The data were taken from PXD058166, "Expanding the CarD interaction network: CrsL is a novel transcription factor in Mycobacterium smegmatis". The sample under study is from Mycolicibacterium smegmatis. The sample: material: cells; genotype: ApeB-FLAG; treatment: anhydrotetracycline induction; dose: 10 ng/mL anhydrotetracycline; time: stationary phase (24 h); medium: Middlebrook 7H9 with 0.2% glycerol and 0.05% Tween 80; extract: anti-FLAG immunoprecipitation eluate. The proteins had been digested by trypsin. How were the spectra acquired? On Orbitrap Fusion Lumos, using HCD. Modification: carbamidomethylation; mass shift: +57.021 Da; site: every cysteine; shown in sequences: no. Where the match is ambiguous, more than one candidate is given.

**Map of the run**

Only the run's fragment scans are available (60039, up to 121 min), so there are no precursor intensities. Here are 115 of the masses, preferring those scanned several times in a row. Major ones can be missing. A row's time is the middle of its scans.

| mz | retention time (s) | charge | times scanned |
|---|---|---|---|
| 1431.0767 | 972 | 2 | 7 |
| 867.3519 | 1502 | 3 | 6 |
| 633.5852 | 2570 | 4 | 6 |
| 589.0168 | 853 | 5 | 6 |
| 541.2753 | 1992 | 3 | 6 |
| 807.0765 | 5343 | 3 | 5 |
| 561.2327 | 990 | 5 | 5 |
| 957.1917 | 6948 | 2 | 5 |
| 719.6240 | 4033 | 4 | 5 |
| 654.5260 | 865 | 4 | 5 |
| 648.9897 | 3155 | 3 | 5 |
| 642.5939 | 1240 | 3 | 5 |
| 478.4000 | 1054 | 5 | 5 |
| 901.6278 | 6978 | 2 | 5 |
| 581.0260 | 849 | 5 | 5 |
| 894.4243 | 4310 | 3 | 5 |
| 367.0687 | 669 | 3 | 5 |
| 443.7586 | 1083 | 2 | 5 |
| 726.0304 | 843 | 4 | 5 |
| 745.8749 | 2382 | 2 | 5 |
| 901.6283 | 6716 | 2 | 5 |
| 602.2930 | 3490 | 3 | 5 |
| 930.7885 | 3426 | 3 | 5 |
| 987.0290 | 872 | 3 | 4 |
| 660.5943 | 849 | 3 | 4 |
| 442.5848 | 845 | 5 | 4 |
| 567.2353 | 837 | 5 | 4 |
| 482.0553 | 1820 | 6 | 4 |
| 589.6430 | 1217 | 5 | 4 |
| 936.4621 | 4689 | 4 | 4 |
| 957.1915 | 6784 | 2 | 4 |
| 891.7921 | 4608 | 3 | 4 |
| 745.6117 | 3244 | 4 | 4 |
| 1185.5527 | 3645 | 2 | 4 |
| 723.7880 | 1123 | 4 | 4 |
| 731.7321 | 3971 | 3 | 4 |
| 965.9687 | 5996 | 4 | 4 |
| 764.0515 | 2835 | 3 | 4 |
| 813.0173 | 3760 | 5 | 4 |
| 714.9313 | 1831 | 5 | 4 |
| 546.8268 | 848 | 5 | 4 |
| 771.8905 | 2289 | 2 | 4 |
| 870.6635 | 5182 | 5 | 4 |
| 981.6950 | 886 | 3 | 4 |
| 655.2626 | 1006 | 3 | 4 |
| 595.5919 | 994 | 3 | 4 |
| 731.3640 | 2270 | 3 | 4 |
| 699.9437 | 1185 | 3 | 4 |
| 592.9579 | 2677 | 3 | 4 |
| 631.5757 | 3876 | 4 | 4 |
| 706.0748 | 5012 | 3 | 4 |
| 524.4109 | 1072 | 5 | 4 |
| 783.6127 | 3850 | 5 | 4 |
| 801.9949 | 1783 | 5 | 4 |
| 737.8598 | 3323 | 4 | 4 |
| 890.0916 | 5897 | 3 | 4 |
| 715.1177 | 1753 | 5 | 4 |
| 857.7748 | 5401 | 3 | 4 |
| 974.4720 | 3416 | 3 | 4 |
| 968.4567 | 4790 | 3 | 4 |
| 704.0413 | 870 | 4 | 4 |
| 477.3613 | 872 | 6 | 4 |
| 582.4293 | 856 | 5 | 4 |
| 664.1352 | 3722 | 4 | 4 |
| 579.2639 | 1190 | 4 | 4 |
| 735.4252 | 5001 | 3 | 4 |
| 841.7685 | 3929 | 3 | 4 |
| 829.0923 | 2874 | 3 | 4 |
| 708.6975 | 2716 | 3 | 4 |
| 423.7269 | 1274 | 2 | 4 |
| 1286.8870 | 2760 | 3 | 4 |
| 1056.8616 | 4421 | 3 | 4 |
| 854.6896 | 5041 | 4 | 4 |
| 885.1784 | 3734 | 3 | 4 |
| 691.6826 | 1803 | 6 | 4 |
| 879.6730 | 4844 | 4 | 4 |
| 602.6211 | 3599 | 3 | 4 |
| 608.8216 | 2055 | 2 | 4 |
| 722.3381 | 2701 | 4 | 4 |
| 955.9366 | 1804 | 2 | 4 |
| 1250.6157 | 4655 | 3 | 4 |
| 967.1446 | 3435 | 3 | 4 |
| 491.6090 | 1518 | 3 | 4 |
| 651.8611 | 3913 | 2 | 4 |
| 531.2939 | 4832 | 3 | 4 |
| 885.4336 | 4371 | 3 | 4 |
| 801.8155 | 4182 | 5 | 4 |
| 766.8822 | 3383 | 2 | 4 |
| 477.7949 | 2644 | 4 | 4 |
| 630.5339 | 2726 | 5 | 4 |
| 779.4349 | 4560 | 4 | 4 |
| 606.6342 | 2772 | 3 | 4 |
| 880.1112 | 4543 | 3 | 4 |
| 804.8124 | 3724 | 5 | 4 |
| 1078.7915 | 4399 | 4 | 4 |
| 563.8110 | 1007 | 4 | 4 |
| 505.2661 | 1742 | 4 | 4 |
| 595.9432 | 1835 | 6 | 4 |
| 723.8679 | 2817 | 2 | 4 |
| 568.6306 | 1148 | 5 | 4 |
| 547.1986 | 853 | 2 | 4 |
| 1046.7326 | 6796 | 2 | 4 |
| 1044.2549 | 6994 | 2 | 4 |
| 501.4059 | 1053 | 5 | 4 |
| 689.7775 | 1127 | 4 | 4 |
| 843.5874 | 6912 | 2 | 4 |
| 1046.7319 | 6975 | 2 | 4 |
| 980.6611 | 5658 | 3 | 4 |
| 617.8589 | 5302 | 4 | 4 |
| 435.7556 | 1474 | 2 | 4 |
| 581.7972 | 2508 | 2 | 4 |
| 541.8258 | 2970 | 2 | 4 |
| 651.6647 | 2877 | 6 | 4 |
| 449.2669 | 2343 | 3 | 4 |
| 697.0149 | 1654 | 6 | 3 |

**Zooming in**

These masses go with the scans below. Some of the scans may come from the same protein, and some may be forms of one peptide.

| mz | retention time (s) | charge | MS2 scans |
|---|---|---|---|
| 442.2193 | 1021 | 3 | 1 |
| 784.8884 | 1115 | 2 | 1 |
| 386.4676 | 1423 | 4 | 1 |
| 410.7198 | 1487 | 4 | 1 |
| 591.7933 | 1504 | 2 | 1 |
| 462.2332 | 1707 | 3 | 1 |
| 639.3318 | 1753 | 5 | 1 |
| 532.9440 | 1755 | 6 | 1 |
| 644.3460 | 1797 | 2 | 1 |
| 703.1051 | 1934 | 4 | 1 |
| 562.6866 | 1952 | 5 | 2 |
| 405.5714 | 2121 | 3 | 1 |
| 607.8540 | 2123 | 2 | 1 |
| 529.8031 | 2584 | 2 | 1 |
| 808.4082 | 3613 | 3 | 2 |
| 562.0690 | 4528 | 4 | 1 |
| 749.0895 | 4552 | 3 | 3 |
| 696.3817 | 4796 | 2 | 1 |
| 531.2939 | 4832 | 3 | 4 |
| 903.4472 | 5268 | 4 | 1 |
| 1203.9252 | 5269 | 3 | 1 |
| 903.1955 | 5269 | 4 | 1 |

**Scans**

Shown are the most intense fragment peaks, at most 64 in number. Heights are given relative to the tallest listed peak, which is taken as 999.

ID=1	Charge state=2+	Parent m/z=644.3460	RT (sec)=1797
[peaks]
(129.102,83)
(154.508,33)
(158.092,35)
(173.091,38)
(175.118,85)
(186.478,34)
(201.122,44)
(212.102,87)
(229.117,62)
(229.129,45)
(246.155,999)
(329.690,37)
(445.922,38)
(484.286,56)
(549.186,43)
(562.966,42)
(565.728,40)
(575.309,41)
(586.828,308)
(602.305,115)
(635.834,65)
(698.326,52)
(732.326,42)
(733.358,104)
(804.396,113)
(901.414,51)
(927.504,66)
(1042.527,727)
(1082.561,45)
Candidate: DIVRAPAGFDAR
Posterior probability: 99%
Marked peaks:
175.118: y1
246.155: y2
733.358: y7
804.396: y8
586.828: y11++
229.117: b2
484.286: b4
927.504: b9
1042.527: b10
158.092: y1-NH3
229.129: y2-NH3
201.122: a2
635.834: precursor-NH3++

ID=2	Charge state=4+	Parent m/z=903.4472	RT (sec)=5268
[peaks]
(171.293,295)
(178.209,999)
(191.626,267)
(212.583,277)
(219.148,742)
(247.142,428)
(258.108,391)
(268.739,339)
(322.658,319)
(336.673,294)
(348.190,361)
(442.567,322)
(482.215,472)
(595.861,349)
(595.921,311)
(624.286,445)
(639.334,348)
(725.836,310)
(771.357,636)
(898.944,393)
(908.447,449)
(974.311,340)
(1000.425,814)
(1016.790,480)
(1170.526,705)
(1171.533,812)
Candidate: FVTPWTRPLDVDAMNAAAQELLGLNDFAAFCR as its M+1 isotope
Posterior probability: 55%
Marked peaks:
482.215: y3
624.286: y5
771.357: y6
1000.425: y8
1170.526: y10
247.142: b2
348.190: b3
219.148: a2
258.108: internal QE
1171.533: y10 13C

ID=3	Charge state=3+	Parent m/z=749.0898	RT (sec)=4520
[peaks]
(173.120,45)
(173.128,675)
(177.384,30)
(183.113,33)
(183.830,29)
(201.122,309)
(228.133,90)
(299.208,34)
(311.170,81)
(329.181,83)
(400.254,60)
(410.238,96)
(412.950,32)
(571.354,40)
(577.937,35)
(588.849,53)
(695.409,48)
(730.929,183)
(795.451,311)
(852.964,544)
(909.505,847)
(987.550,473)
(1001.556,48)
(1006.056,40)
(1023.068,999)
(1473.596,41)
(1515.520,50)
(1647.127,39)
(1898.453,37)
Candidate: TVAGVIDEALTTVFRTPVVTR
Posterior probability: 90%
Marked peaks:
571.354: y5
695.409: y12++
730.929: y13++
795.451: y14++
852.964: y15++
909.505: y16++
987.550: y18++
1023.068: y19++
201.122: b2
329.181: b4
183.113: b2-H2O
311.170: b4-H2O
410.238: b5-H2O
173.128: a2
228.133: internal VAG

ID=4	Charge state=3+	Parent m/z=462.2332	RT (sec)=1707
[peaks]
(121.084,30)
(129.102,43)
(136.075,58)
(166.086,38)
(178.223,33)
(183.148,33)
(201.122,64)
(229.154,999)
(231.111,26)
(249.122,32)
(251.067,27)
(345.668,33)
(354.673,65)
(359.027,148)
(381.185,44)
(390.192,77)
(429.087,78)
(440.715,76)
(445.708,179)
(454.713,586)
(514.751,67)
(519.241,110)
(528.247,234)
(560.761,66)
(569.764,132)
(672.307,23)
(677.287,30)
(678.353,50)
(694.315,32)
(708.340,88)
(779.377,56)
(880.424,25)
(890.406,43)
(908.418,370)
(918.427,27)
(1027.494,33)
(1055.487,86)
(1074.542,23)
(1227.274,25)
Candidate: HTRPTDAEFTPL
Posterior probability: 80%
Marked peaks:
229.154: y2
708.340: b6
354.673: b6++
779.377: b7
390.192: b7++
908.418: b8
454.713: b8++
1055.487: b9
528.247: b9++
345.668: b6-H2O++
381.185: b7-H2O++
890.406: b8-H2O
445.708: b8-H2O++
519.241: b9-H2O++
569.764: b10-H2O++
880.424: a8
1027.494: a9
231.111: internal FT-H2O
249.122: internal FT

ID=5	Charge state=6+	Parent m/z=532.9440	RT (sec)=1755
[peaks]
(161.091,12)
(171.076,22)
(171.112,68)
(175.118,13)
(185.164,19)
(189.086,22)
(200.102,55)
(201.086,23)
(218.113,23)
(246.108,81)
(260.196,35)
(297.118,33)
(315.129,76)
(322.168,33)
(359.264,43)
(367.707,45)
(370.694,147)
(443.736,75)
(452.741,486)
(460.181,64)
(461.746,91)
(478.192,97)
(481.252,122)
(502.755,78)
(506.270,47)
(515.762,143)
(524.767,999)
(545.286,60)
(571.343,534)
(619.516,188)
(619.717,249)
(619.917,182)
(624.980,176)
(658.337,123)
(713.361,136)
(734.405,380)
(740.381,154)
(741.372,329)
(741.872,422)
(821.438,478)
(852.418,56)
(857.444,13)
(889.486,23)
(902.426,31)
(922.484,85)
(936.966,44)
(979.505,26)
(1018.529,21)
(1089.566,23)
Candidate: VAGRTDTGVHATGQVAHVDVPAEALPHAYPR
Posterior probability: 60%
Marked peaks:
175.118: y1
506.270: y4
322.168: y5++
740.381: y6
370.694: y6++
171.112: b2
857.444: b9
936.966: b19++
624.980: b19+++

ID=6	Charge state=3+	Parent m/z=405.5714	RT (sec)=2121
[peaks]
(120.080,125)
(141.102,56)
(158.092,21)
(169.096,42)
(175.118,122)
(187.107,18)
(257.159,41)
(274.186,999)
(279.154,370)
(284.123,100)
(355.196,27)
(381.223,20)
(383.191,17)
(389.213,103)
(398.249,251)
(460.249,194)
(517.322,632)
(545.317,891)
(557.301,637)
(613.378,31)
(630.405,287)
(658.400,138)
Candidate: RLAGFLPADVR
Posterior probability: 99%
Marked peaks:
175.118: y1
274.186: y2
389.213: y3
460.249: y4
557.301: y5
279.154: y5++
398.249: b4
545.317: b5
658.400: b6
158.092: y1-NH3
257.159: y2-NH3
381.223: b4-NH3
517.322: a5
630.405: a6
141.102: internal PA-CO
169.096: internal PA
284.123: internal PAD
383.191: internal PADV
120.080: F immonium

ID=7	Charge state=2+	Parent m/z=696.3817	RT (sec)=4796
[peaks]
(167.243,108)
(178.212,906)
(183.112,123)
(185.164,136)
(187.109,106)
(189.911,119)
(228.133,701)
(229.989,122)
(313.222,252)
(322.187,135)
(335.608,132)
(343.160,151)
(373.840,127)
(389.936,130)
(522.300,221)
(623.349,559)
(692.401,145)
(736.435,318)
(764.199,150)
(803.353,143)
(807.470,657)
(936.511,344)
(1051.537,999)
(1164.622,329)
Candidate: AGVIDEALTTVFR
Posterior probability: 99%
Marked peaks:
322.187: y2
522.300: y4
623.349: y5
736.435: y6
807.470: y7
936.511: y8
1051.537: y9
1164.622: y10
228.133: b3

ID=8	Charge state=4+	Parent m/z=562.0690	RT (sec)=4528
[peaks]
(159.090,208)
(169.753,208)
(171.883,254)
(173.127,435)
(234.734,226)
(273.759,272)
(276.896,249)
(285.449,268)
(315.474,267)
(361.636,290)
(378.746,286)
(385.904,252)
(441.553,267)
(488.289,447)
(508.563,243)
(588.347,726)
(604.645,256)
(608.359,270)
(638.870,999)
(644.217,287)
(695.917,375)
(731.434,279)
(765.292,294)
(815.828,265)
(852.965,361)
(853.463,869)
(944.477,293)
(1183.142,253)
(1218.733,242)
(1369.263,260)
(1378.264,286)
Candidate: TVAGVIDEALTTVFRTPVVTR
Posterior probability: 60%
Marked peaks:
488.289: y8++
588.347: y10++
638.870: y11++
852.965: y15++
173.127: a2

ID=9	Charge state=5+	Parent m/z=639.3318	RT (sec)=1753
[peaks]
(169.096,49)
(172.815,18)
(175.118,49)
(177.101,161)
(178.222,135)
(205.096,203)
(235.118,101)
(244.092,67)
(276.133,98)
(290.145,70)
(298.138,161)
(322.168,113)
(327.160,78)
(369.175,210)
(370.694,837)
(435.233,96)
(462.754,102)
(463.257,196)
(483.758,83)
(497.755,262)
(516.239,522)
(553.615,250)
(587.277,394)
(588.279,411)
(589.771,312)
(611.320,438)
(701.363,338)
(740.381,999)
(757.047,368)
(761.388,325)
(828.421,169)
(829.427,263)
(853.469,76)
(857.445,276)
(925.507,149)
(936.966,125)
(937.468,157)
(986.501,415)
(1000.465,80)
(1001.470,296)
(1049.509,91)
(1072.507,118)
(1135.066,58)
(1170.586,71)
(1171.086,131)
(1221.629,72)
Candidate: VAGRTDTGVHATGQVAHVDVPAEALPHAYPR
Posterior probability: 90%
Marked peaks:
175.118: y1
435.233: y3
322.168: y5++
740.381: y6
370.694: y6++
853.469: y7
462.754: y8++
1221.629: y11
611.320: y11++
857.445: b9
497.755: b10++
761.388: b16++
553.615: b17+++
936.966: b19++
986.501: b20++
1135.066: b23++
757.047: b23+++
1170.586: b24++
169.096: internal PA
235.118: internal PH
298.138: internal PAE
369.175: internal PAEA
937.468: b19++ 13C
1171.086: b24++ 13C

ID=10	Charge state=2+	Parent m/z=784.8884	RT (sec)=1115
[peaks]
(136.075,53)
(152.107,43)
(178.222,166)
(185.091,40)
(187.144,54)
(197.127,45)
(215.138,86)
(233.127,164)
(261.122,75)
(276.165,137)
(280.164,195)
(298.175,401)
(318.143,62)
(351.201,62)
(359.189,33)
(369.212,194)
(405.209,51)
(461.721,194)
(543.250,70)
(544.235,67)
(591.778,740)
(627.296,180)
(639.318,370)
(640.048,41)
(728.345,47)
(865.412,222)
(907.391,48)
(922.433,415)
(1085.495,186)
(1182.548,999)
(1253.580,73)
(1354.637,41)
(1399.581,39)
Candidate: LTTAPYGPEPHETR
Posterior probability: 99%
Marked peaks:
276.165: y2
405.209: y3
639.318: y5
865.412: y7
922.433: y8
461.721: y8++
1085.495: y9
543.250: y9++
1182.548: y10
591.778: y10++
1253.580: y11
627.296: y11++
1354.637: y12
728.345: y13++
215.138: b2
197.127: b2-H2O
298.175: b3-H2O
369.212: b4-H2O
187.144: a2
233.127: internal PY-CO
261.122: internal PY
318.143: internal PYG
544.235: internal PYGPE
136.075: Y immonium

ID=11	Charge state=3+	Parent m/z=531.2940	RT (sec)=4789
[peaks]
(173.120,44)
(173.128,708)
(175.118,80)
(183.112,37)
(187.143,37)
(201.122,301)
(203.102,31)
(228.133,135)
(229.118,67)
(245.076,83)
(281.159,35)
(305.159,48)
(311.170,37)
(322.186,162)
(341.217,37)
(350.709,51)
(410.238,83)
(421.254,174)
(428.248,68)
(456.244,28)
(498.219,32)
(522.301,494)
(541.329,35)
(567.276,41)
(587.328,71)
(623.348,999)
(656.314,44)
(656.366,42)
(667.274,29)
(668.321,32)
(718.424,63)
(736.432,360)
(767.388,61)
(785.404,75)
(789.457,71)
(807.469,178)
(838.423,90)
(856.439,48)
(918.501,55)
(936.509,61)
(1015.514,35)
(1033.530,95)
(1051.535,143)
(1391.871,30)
Against scan 7, this peptide measures about 200.11 Da heavier. The peaks in common include scan 7's y2, y4, y5, y6, y7, y8 and y9. Moved by the same mass: that scan's b3 to 428.248 (b5 here).
Candidate: TVAGVIDEALTTVFR
Posterior probability: 99%
Marked peaks:
175.118: y1
322.186: y2
421.254: y3
522.301: y4
623.348: y5
736.432: y6
807.469: y7
936.509: y8
1051.535: y9
201.122: b2
428.248: b5
541.329: b6
785.404: b8
856.439: b9
305.159: y2-NH3
718.424: y6-H2O
789.457: y7-H2O
918.501: y8-H2O
1033.530: y9-H2O
183.112: b2-H2O
311.170: b4-H2O
410.238: b5-H2O
767.388: b8-H2O
838.423: b9-H2O
173.128: a2
203.102: internal TT
228.133: internal VAG
229.118: internal ID
245.076: internal DE
341.217: internal AGVI

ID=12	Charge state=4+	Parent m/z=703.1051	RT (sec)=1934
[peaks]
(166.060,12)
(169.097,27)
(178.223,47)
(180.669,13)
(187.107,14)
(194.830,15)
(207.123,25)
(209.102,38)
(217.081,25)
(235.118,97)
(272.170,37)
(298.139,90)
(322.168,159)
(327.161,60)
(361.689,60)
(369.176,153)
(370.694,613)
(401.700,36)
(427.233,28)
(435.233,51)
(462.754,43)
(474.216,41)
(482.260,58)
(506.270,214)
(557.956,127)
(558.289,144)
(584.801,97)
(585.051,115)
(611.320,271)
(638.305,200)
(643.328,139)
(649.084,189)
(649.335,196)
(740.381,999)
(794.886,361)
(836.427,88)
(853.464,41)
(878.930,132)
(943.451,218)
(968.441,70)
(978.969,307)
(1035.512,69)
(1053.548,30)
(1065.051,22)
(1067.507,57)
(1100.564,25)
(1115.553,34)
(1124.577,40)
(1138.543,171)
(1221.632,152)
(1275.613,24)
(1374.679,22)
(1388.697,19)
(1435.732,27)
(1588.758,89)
Compared with scan 9, the neutral mass is about 383.23 Da lighter. The peaks in common include scan 9's y3, y5++, y6, y6++, y7, y8++, y11 and y11++. Moved by the same mass, divided by the ion's charge: scan 9's b9 to 474.216 (b5 here), b20++ to 794.886 (b16++ here), b23++ to 943.451 (b19++ here), b24++ to 978.969 (b20++ here).
Candidate: TDTGVHATGQVAHVDVPAEALPHAYPR
Posterior probability: 99%
Marked peaks:
272.170: y2
435.233: y3
506.270: y4
643.328: y5
322.168: y5++
740.381: y6
370.694: y6++
853.464: y7
427.233: y7++
462.754: y8++
1053.548: y9
1124.577: y10
1221.632: y11
611.320: y11++
1435.732: y13
836.427: y15++
557.956: y15+++
649.084: y25++++
217.081: b2
474.216: b5
968.441: b10
1067.507: b11
1138.543: b12
1275.613: b13
638.305: b13++
1374.679: b14
1588.758: b16
794.886: b16++
878.930: b18++
943.451: b19++
978.969: b20++
1035.512: b21++
169.097: internal PA
207.123: internal PH-CO
209.102: internal HA
235.118: internal PH
298.139: internal PAE
369.176: internal PAEA
482.260: internal PAEAL
558.289: y15+++ 13C
649.335: y25++++ 13C

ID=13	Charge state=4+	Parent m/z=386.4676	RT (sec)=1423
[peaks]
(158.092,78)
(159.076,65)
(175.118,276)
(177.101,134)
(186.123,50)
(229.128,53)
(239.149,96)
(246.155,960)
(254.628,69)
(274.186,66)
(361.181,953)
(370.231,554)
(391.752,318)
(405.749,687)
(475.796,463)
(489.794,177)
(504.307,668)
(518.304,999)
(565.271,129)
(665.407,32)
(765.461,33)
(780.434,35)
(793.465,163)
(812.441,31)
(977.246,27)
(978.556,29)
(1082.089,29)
Candidate: VRDIVRAPAGFDAR
Posterior probability: 99%
Marked peaks:
175.118: y1
246.155: y2
361.181: y3
254.628: y4++
565.271: y5
370.231: b6++
405.749: b7++
489.794: b9++
518.304: b10++
158.092: y1-NH3
229.128: y2-NH3
239.149: b2-NH3
177.101: b3-H2O++
793.465: b7-NH3

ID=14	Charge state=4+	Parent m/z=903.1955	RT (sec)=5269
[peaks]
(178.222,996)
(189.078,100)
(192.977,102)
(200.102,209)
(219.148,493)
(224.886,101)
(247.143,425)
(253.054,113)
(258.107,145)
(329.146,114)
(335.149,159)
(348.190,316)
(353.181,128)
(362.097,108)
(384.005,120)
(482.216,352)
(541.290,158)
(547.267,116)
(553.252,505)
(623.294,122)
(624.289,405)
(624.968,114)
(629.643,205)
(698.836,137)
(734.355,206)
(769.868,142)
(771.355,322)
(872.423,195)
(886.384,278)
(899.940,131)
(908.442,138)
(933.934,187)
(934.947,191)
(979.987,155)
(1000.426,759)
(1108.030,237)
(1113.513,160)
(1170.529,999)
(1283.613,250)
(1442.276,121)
Candidate: FVTPWTRPLDVDAMNAAAQELLGLNDFAAFCR
Posterior probability: 90%
Marked peaks:
335.149: y2
482.216: y3
553.252: y4
624.289: y5
771.355: y6
886.384: y7
1000.426: y8
1113.513: y9
1170.529: y10
1283.613: y11
247.143: b2
348.190: b3
872.423: b15++
541.290: b9-NH3++
934.947: b17-NH3++
219.148: a2
200.102: internal AQ
258.107: internal QE
329.146: internal AQE

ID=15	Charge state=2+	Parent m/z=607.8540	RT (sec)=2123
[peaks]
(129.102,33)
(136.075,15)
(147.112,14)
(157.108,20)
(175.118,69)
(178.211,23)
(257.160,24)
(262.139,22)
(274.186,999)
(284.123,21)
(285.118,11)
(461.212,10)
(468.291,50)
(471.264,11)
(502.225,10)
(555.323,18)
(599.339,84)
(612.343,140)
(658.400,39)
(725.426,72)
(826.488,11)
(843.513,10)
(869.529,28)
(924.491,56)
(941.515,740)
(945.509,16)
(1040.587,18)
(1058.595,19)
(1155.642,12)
The same neutral mass as scan 6, at another charge and at about the same time. The peaks in common include that scan's b6, y1 and y2.
Candidate: RLAGFLPADVR
Posterior probability: 99%
Marked peaks:
175.118: y1
274.186: y2
945.509: y9
1058.595: y10
658.400: b6
826.488: b8
941.515: b9
471.264: b9++
1040.587: b10
157.108: y1-H2O
257.160: y2-NH3
924.491: b9-NH3
599.339: precursor-NH3++
284.123: internal PAD
Another precursor seems to contribute: AGSSWLGSPPVR (2+, m/z 607.32): y4 468.291, y5 555.323, y6 612.343, y7 725.426

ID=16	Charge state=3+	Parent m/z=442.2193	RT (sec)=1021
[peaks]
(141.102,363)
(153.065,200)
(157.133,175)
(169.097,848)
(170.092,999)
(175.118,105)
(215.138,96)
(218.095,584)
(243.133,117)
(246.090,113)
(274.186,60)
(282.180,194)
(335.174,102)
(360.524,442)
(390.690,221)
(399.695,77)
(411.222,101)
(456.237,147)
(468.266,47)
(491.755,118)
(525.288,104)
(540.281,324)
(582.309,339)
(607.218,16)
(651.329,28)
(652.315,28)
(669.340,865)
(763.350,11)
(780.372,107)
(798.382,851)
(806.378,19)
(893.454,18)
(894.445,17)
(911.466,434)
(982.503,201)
Candidate: NMPAIESGGGHVR
Posterior probability: 99%
Marked peaks:
175.118: y1
274.186: y2
468.266: y4
525.288: y5
582.309: y6
669.340: y7
335.174: y7++
798.382: y8
399.695: y8++
911.466: y9
456.237: y9++
982.503: y10
491.755: y10++
540.281: y11++
360.524: y11+++
246.090: b2
651.329: y7-H2O
652.315: y7-NH3
780.372: y8-H2O
390.690: y8-H2O++
893.454: y9-H2O
894.445: y9-NH3
218.095: a2
141.102: internal PA-CO
169.097: internal PA
215.138: internal IE-CO
243.133: internal IE
282.180: internal PAI
411.222: internal PAIE

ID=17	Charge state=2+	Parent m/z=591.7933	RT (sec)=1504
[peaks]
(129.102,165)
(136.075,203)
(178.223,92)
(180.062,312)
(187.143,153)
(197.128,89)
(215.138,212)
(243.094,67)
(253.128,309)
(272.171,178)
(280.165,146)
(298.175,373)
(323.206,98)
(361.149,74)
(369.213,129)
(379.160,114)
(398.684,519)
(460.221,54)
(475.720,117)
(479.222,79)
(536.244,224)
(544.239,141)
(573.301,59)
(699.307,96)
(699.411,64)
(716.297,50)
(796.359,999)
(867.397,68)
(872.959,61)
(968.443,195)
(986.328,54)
Against scan 10, this peptide measures about 386.19 Da lighter. The peaks in common include scan 10's b2. Moved by the same mass: scan 10's y5 to 253.128 (y2 here), y7 to 479.222 (y4 here), y8 to 536.244 (y5 here), y9 to 699.307 (y6 here), y10 to 796.359 (y7 here).
Candidate: LTTAPYGPEPH
Posterior probability: 99%
Marked peaks:
253.128: y2
479.222: y4
536.244: y5
699.307: y6
796.359: y7
398.684: y7++
867.397: y8
968.443: y9
215.138: b2
475.720: y9-H2O++
197.128: b2-H2O
298.175: b3-H2O
369.213: b4-H2O
187.143: a2
544.239: internal PYGPE
136.075: Y immonium

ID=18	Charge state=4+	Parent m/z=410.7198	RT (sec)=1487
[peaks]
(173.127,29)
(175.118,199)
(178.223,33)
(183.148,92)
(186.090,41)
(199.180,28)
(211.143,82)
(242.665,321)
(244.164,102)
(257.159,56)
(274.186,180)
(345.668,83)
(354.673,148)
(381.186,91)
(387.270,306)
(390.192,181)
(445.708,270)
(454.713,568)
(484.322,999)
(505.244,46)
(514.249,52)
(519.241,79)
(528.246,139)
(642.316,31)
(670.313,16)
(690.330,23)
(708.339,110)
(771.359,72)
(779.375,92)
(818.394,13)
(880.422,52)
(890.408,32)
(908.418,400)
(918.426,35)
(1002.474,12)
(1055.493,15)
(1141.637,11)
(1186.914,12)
Candidate: HTRPTDAEFTPLVR
Posterior probability: 99%
Marked peaks:
175.118: y1
274.186: y2
387.270: y3
484.322: y4
242.665: y4++
708.339: b6
354.673: b6++
779.375: b7
390.192: b7++
908.418: b8
454.713: b8++
1055.493: b9
528.246: b9++
257.159: y2-NH3
690.330: b6-H2O
345.668: b6-H2O++
381.186: b7-H2O++
890.408: b8-H2O
445.708: b8-H2O++
519.241: b9-H2O++
880.422: a8
183.148: internal PL-CO
211.143: internal PL

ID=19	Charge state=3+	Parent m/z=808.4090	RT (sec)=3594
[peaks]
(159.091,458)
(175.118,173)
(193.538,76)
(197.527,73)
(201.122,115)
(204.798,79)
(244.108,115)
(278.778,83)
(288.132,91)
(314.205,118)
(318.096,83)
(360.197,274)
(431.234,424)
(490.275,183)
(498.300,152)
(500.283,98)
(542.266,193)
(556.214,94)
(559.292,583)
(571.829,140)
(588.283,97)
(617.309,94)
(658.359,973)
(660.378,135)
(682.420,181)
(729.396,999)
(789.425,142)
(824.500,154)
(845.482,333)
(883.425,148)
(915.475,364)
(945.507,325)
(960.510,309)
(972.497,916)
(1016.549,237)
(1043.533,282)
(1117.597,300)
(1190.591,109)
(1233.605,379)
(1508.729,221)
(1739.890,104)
Candidate: LRLDIAYDGTDFAGWAVQAGQR
Posterior probability: 99%
Marked peaks:
175.118: y1
360.197: y3
431.234: y4
559.292: y5
658.359: y6
729.396: y7
915.475: y8
972.497: y9
1043.533: y10
1190.591: y11
498.300: b4
682.420: b6
845.482: b7
960.510: b8
1233.605: b11
617.309: b11++
1508.729: b14
883.425: b16++
542.266: y5-NH3
244.108: internal GW
159.091: W immonium
Another precursor seems to contribute: TVLWTAGVEAVPFAR (2+, m/z 808.94): b2 201.122, b3 314.205, y4 490.275, b4 500.283, y6 660.378, y7 789.425, y9 945.507, y10 1016.549, y11 1117.597

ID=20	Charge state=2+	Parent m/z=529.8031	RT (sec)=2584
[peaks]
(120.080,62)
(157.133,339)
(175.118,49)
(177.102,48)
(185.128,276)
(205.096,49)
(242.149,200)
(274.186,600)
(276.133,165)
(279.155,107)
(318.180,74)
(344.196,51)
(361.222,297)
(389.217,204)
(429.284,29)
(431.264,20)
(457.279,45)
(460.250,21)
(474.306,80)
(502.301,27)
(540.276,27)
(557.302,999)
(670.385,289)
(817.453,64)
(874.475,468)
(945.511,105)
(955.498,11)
Relative to scan 6, the neutral mass is about 156.10 Da lighter. Shared peaks include that scan's y1, y2, y4, y5 and y5++. Moved by the same mass: scan 6's b4 to 242.149 (b3 here), b5 to 389.217 (b4 here), b6 to 502.301 (b5 here).
Candidate: LAGFLPADVR
Posterior probability: 99%
Marked peaks:
175.118: y1
274.186: y2
460.250: y4
557.302: y5
279.155: y5++
817.453: y7
874.475: y8
945.511: y9
185.128: b2
242.149: b3
389.217: b4
502.301: b5
670.385: b7
540.276: y5-NH3
157.133: a2
361.222: a4
474.306: a5
177.102: internal GF-CO
205.096: internal GF
276.133: internal AGF
318.180: internal GFL
120.080: F immonium

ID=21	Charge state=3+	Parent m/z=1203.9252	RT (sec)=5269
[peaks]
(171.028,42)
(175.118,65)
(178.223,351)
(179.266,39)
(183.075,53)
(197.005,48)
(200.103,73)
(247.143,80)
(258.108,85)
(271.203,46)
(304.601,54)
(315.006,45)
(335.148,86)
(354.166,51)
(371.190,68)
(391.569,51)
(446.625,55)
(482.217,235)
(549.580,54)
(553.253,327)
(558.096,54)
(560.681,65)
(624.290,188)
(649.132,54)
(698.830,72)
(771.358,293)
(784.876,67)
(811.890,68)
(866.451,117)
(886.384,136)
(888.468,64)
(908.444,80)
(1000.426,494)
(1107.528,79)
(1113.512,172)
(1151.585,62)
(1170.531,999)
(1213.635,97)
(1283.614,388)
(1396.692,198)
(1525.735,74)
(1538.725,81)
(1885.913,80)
The same neutral mass as scan 14, in a different charge state and at about the same time. The peaks in common include that scan's y4, y5, y6, y7, y8, y9, y10 and y11.
Candidate: FVTPWTRPLDVDAMNAAAQELLGLNDFAAFCR
Posterior probability: 99%
Marked peaks:
175.118: y1
335.148: y2
482.217: y3
553.253: y4
624.290: y5
771.358: y6
886.384: y7
1000.426: y8
1113.512: y9
1170.531: y10
1283.614: y11
1396.692: y12
1525.735: y13
247.143: b2
888.468: b7
1213.635: b10
1885.913: b17
1107.528: b20++
200.103: internal AQ
258.108: internal QE
371.190: internal QEL

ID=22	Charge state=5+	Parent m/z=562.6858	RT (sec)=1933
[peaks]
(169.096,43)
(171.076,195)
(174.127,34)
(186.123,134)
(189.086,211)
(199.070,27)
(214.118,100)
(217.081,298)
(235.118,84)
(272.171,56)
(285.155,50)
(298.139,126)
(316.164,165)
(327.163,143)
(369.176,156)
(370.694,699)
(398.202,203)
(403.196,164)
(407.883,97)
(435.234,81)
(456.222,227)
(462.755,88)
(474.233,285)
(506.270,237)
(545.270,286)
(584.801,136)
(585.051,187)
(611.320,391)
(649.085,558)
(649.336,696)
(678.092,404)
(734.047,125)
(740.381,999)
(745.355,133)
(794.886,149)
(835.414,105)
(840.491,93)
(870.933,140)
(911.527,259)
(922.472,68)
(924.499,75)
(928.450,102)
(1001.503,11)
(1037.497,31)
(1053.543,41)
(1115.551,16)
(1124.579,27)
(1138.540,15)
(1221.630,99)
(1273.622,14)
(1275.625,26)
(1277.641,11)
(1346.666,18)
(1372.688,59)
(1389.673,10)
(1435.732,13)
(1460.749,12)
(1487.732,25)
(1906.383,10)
The same neutral mass as scan 12, at another charge and at about the same time. Shared peaks include that scan's y6, y6++, y8++, y9, y10, y11, y11++ and y13.
Candidate: TDTGVHATGQVAHVDVPAEALPHAYPR
Posterior probability: 99%
Marked peaks:
272.171: y2
435.234: y3
506.270: y4
740.381: y6
370.694: y6++
924.499: y8
462.755: y8++
1053.543: y9
1124.579: y10
1221.630: y11
611.320: y11++
407.883: y11+++
1435.732: y13
217.081: b2
1138.540: b12
745.355: b15++
794.886: b16++
199.070: b2-H2O
189.086: a2
169.096: internal PA
235.118: internal PH
285.155: internal GQV
298.139: internal PAE
369.176: internal PAEA

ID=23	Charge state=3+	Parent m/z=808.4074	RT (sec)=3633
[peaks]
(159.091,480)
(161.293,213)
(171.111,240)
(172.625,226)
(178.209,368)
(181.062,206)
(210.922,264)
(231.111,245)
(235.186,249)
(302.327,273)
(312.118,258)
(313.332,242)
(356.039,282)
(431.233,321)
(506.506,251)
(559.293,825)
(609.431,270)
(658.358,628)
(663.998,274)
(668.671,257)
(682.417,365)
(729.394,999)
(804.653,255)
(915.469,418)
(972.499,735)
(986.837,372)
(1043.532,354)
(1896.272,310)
Same precursor as scan 19. The peaks in common include scan 19's b6, y4, y5, y6, y7, y8, y9 and y10.
Candidate: LRLDIAYDGTDFAGWAVQAGQR
Posterior probability: 90%
Marked peaks:
431.233: y4
559.293: y5
658.358: y6
729.394: y7
915.469: y8
972.499: y9
1043.532: y10
682.417: b6
171.111: internal AV
159.091: W immonium

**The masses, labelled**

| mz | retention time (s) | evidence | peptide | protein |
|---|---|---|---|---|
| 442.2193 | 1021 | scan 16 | NMPAIESGGGHVR | truA |
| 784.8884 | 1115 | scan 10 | LTTAPYGPEPHETR | truA |
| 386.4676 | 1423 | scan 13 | VRDIVRAPAGFDAR | truA |
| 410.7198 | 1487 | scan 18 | HTRPTDAEFTPLVR | truA |
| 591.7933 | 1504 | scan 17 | LTTAPYGPEPH | truA |
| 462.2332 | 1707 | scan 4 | HTRPTDAEFTPL (uncertain) | truA, if the peptide is right |
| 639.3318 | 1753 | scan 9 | VAGRTDTGVHATGQVAHVDVPAEALPHAYPR | truA |
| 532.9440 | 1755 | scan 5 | VAGRTDTGVHATGQVAHVDVPAEALPHAYPR (uncertain) | truA, if the peptide is right |
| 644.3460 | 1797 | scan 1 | DIVRAPAGFDAR | truA |
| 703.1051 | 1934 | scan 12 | TDTGVHATGQVAHVDVPAEALPHAYPR | truA |
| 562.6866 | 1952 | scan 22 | TDTGVHATGQVAHVDVPAEALPHAYPR | truA |
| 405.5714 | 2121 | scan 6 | RLAGFLPADVR | truA |
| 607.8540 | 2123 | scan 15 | RLAGFLPADVR | truA |
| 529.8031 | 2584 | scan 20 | LAGFLPADVR | truA |
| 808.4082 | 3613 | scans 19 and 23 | LRLDIAYDGTDFAGWAVQAGQR | truA |
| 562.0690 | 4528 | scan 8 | TVAGVIDEALTTVFRTPVVTR (uncertain) | truA, if the peptide is right |
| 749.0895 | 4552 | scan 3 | TVAGVIDEALTTVFRTPVVTR | truA |
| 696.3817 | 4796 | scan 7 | AGVIDEALTTVFR | truA |
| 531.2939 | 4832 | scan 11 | TVAGVIDEALTTVFR | truA |
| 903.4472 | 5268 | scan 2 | FVTPWTRPLDVDAMNAAAQELLGLNDFAAFCR as its M+1 isotope (uncertain) | truA, if the peptide is right |
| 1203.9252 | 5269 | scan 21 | FVTPWTRPLDVDAMNAAAQELLGLNDFAAFCR | truA |
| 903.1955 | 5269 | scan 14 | FVTPWTRPLDVDAMNAAAQELLGLNDFAAFCR | truA |

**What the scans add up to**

- Scans 1, 3, 6, 7, 9, 10, 11, 12, 13, 14, 15, 16, 17, 18, 19, 20, 21, 22 and 23: 15 peptides of tRNA pseudouridine synthase A (truA, I7FGI9). These scans cover residues 11-136 and 148-193 of its 302 residues. Scans 2, 4, 5 and 8 may belong here too.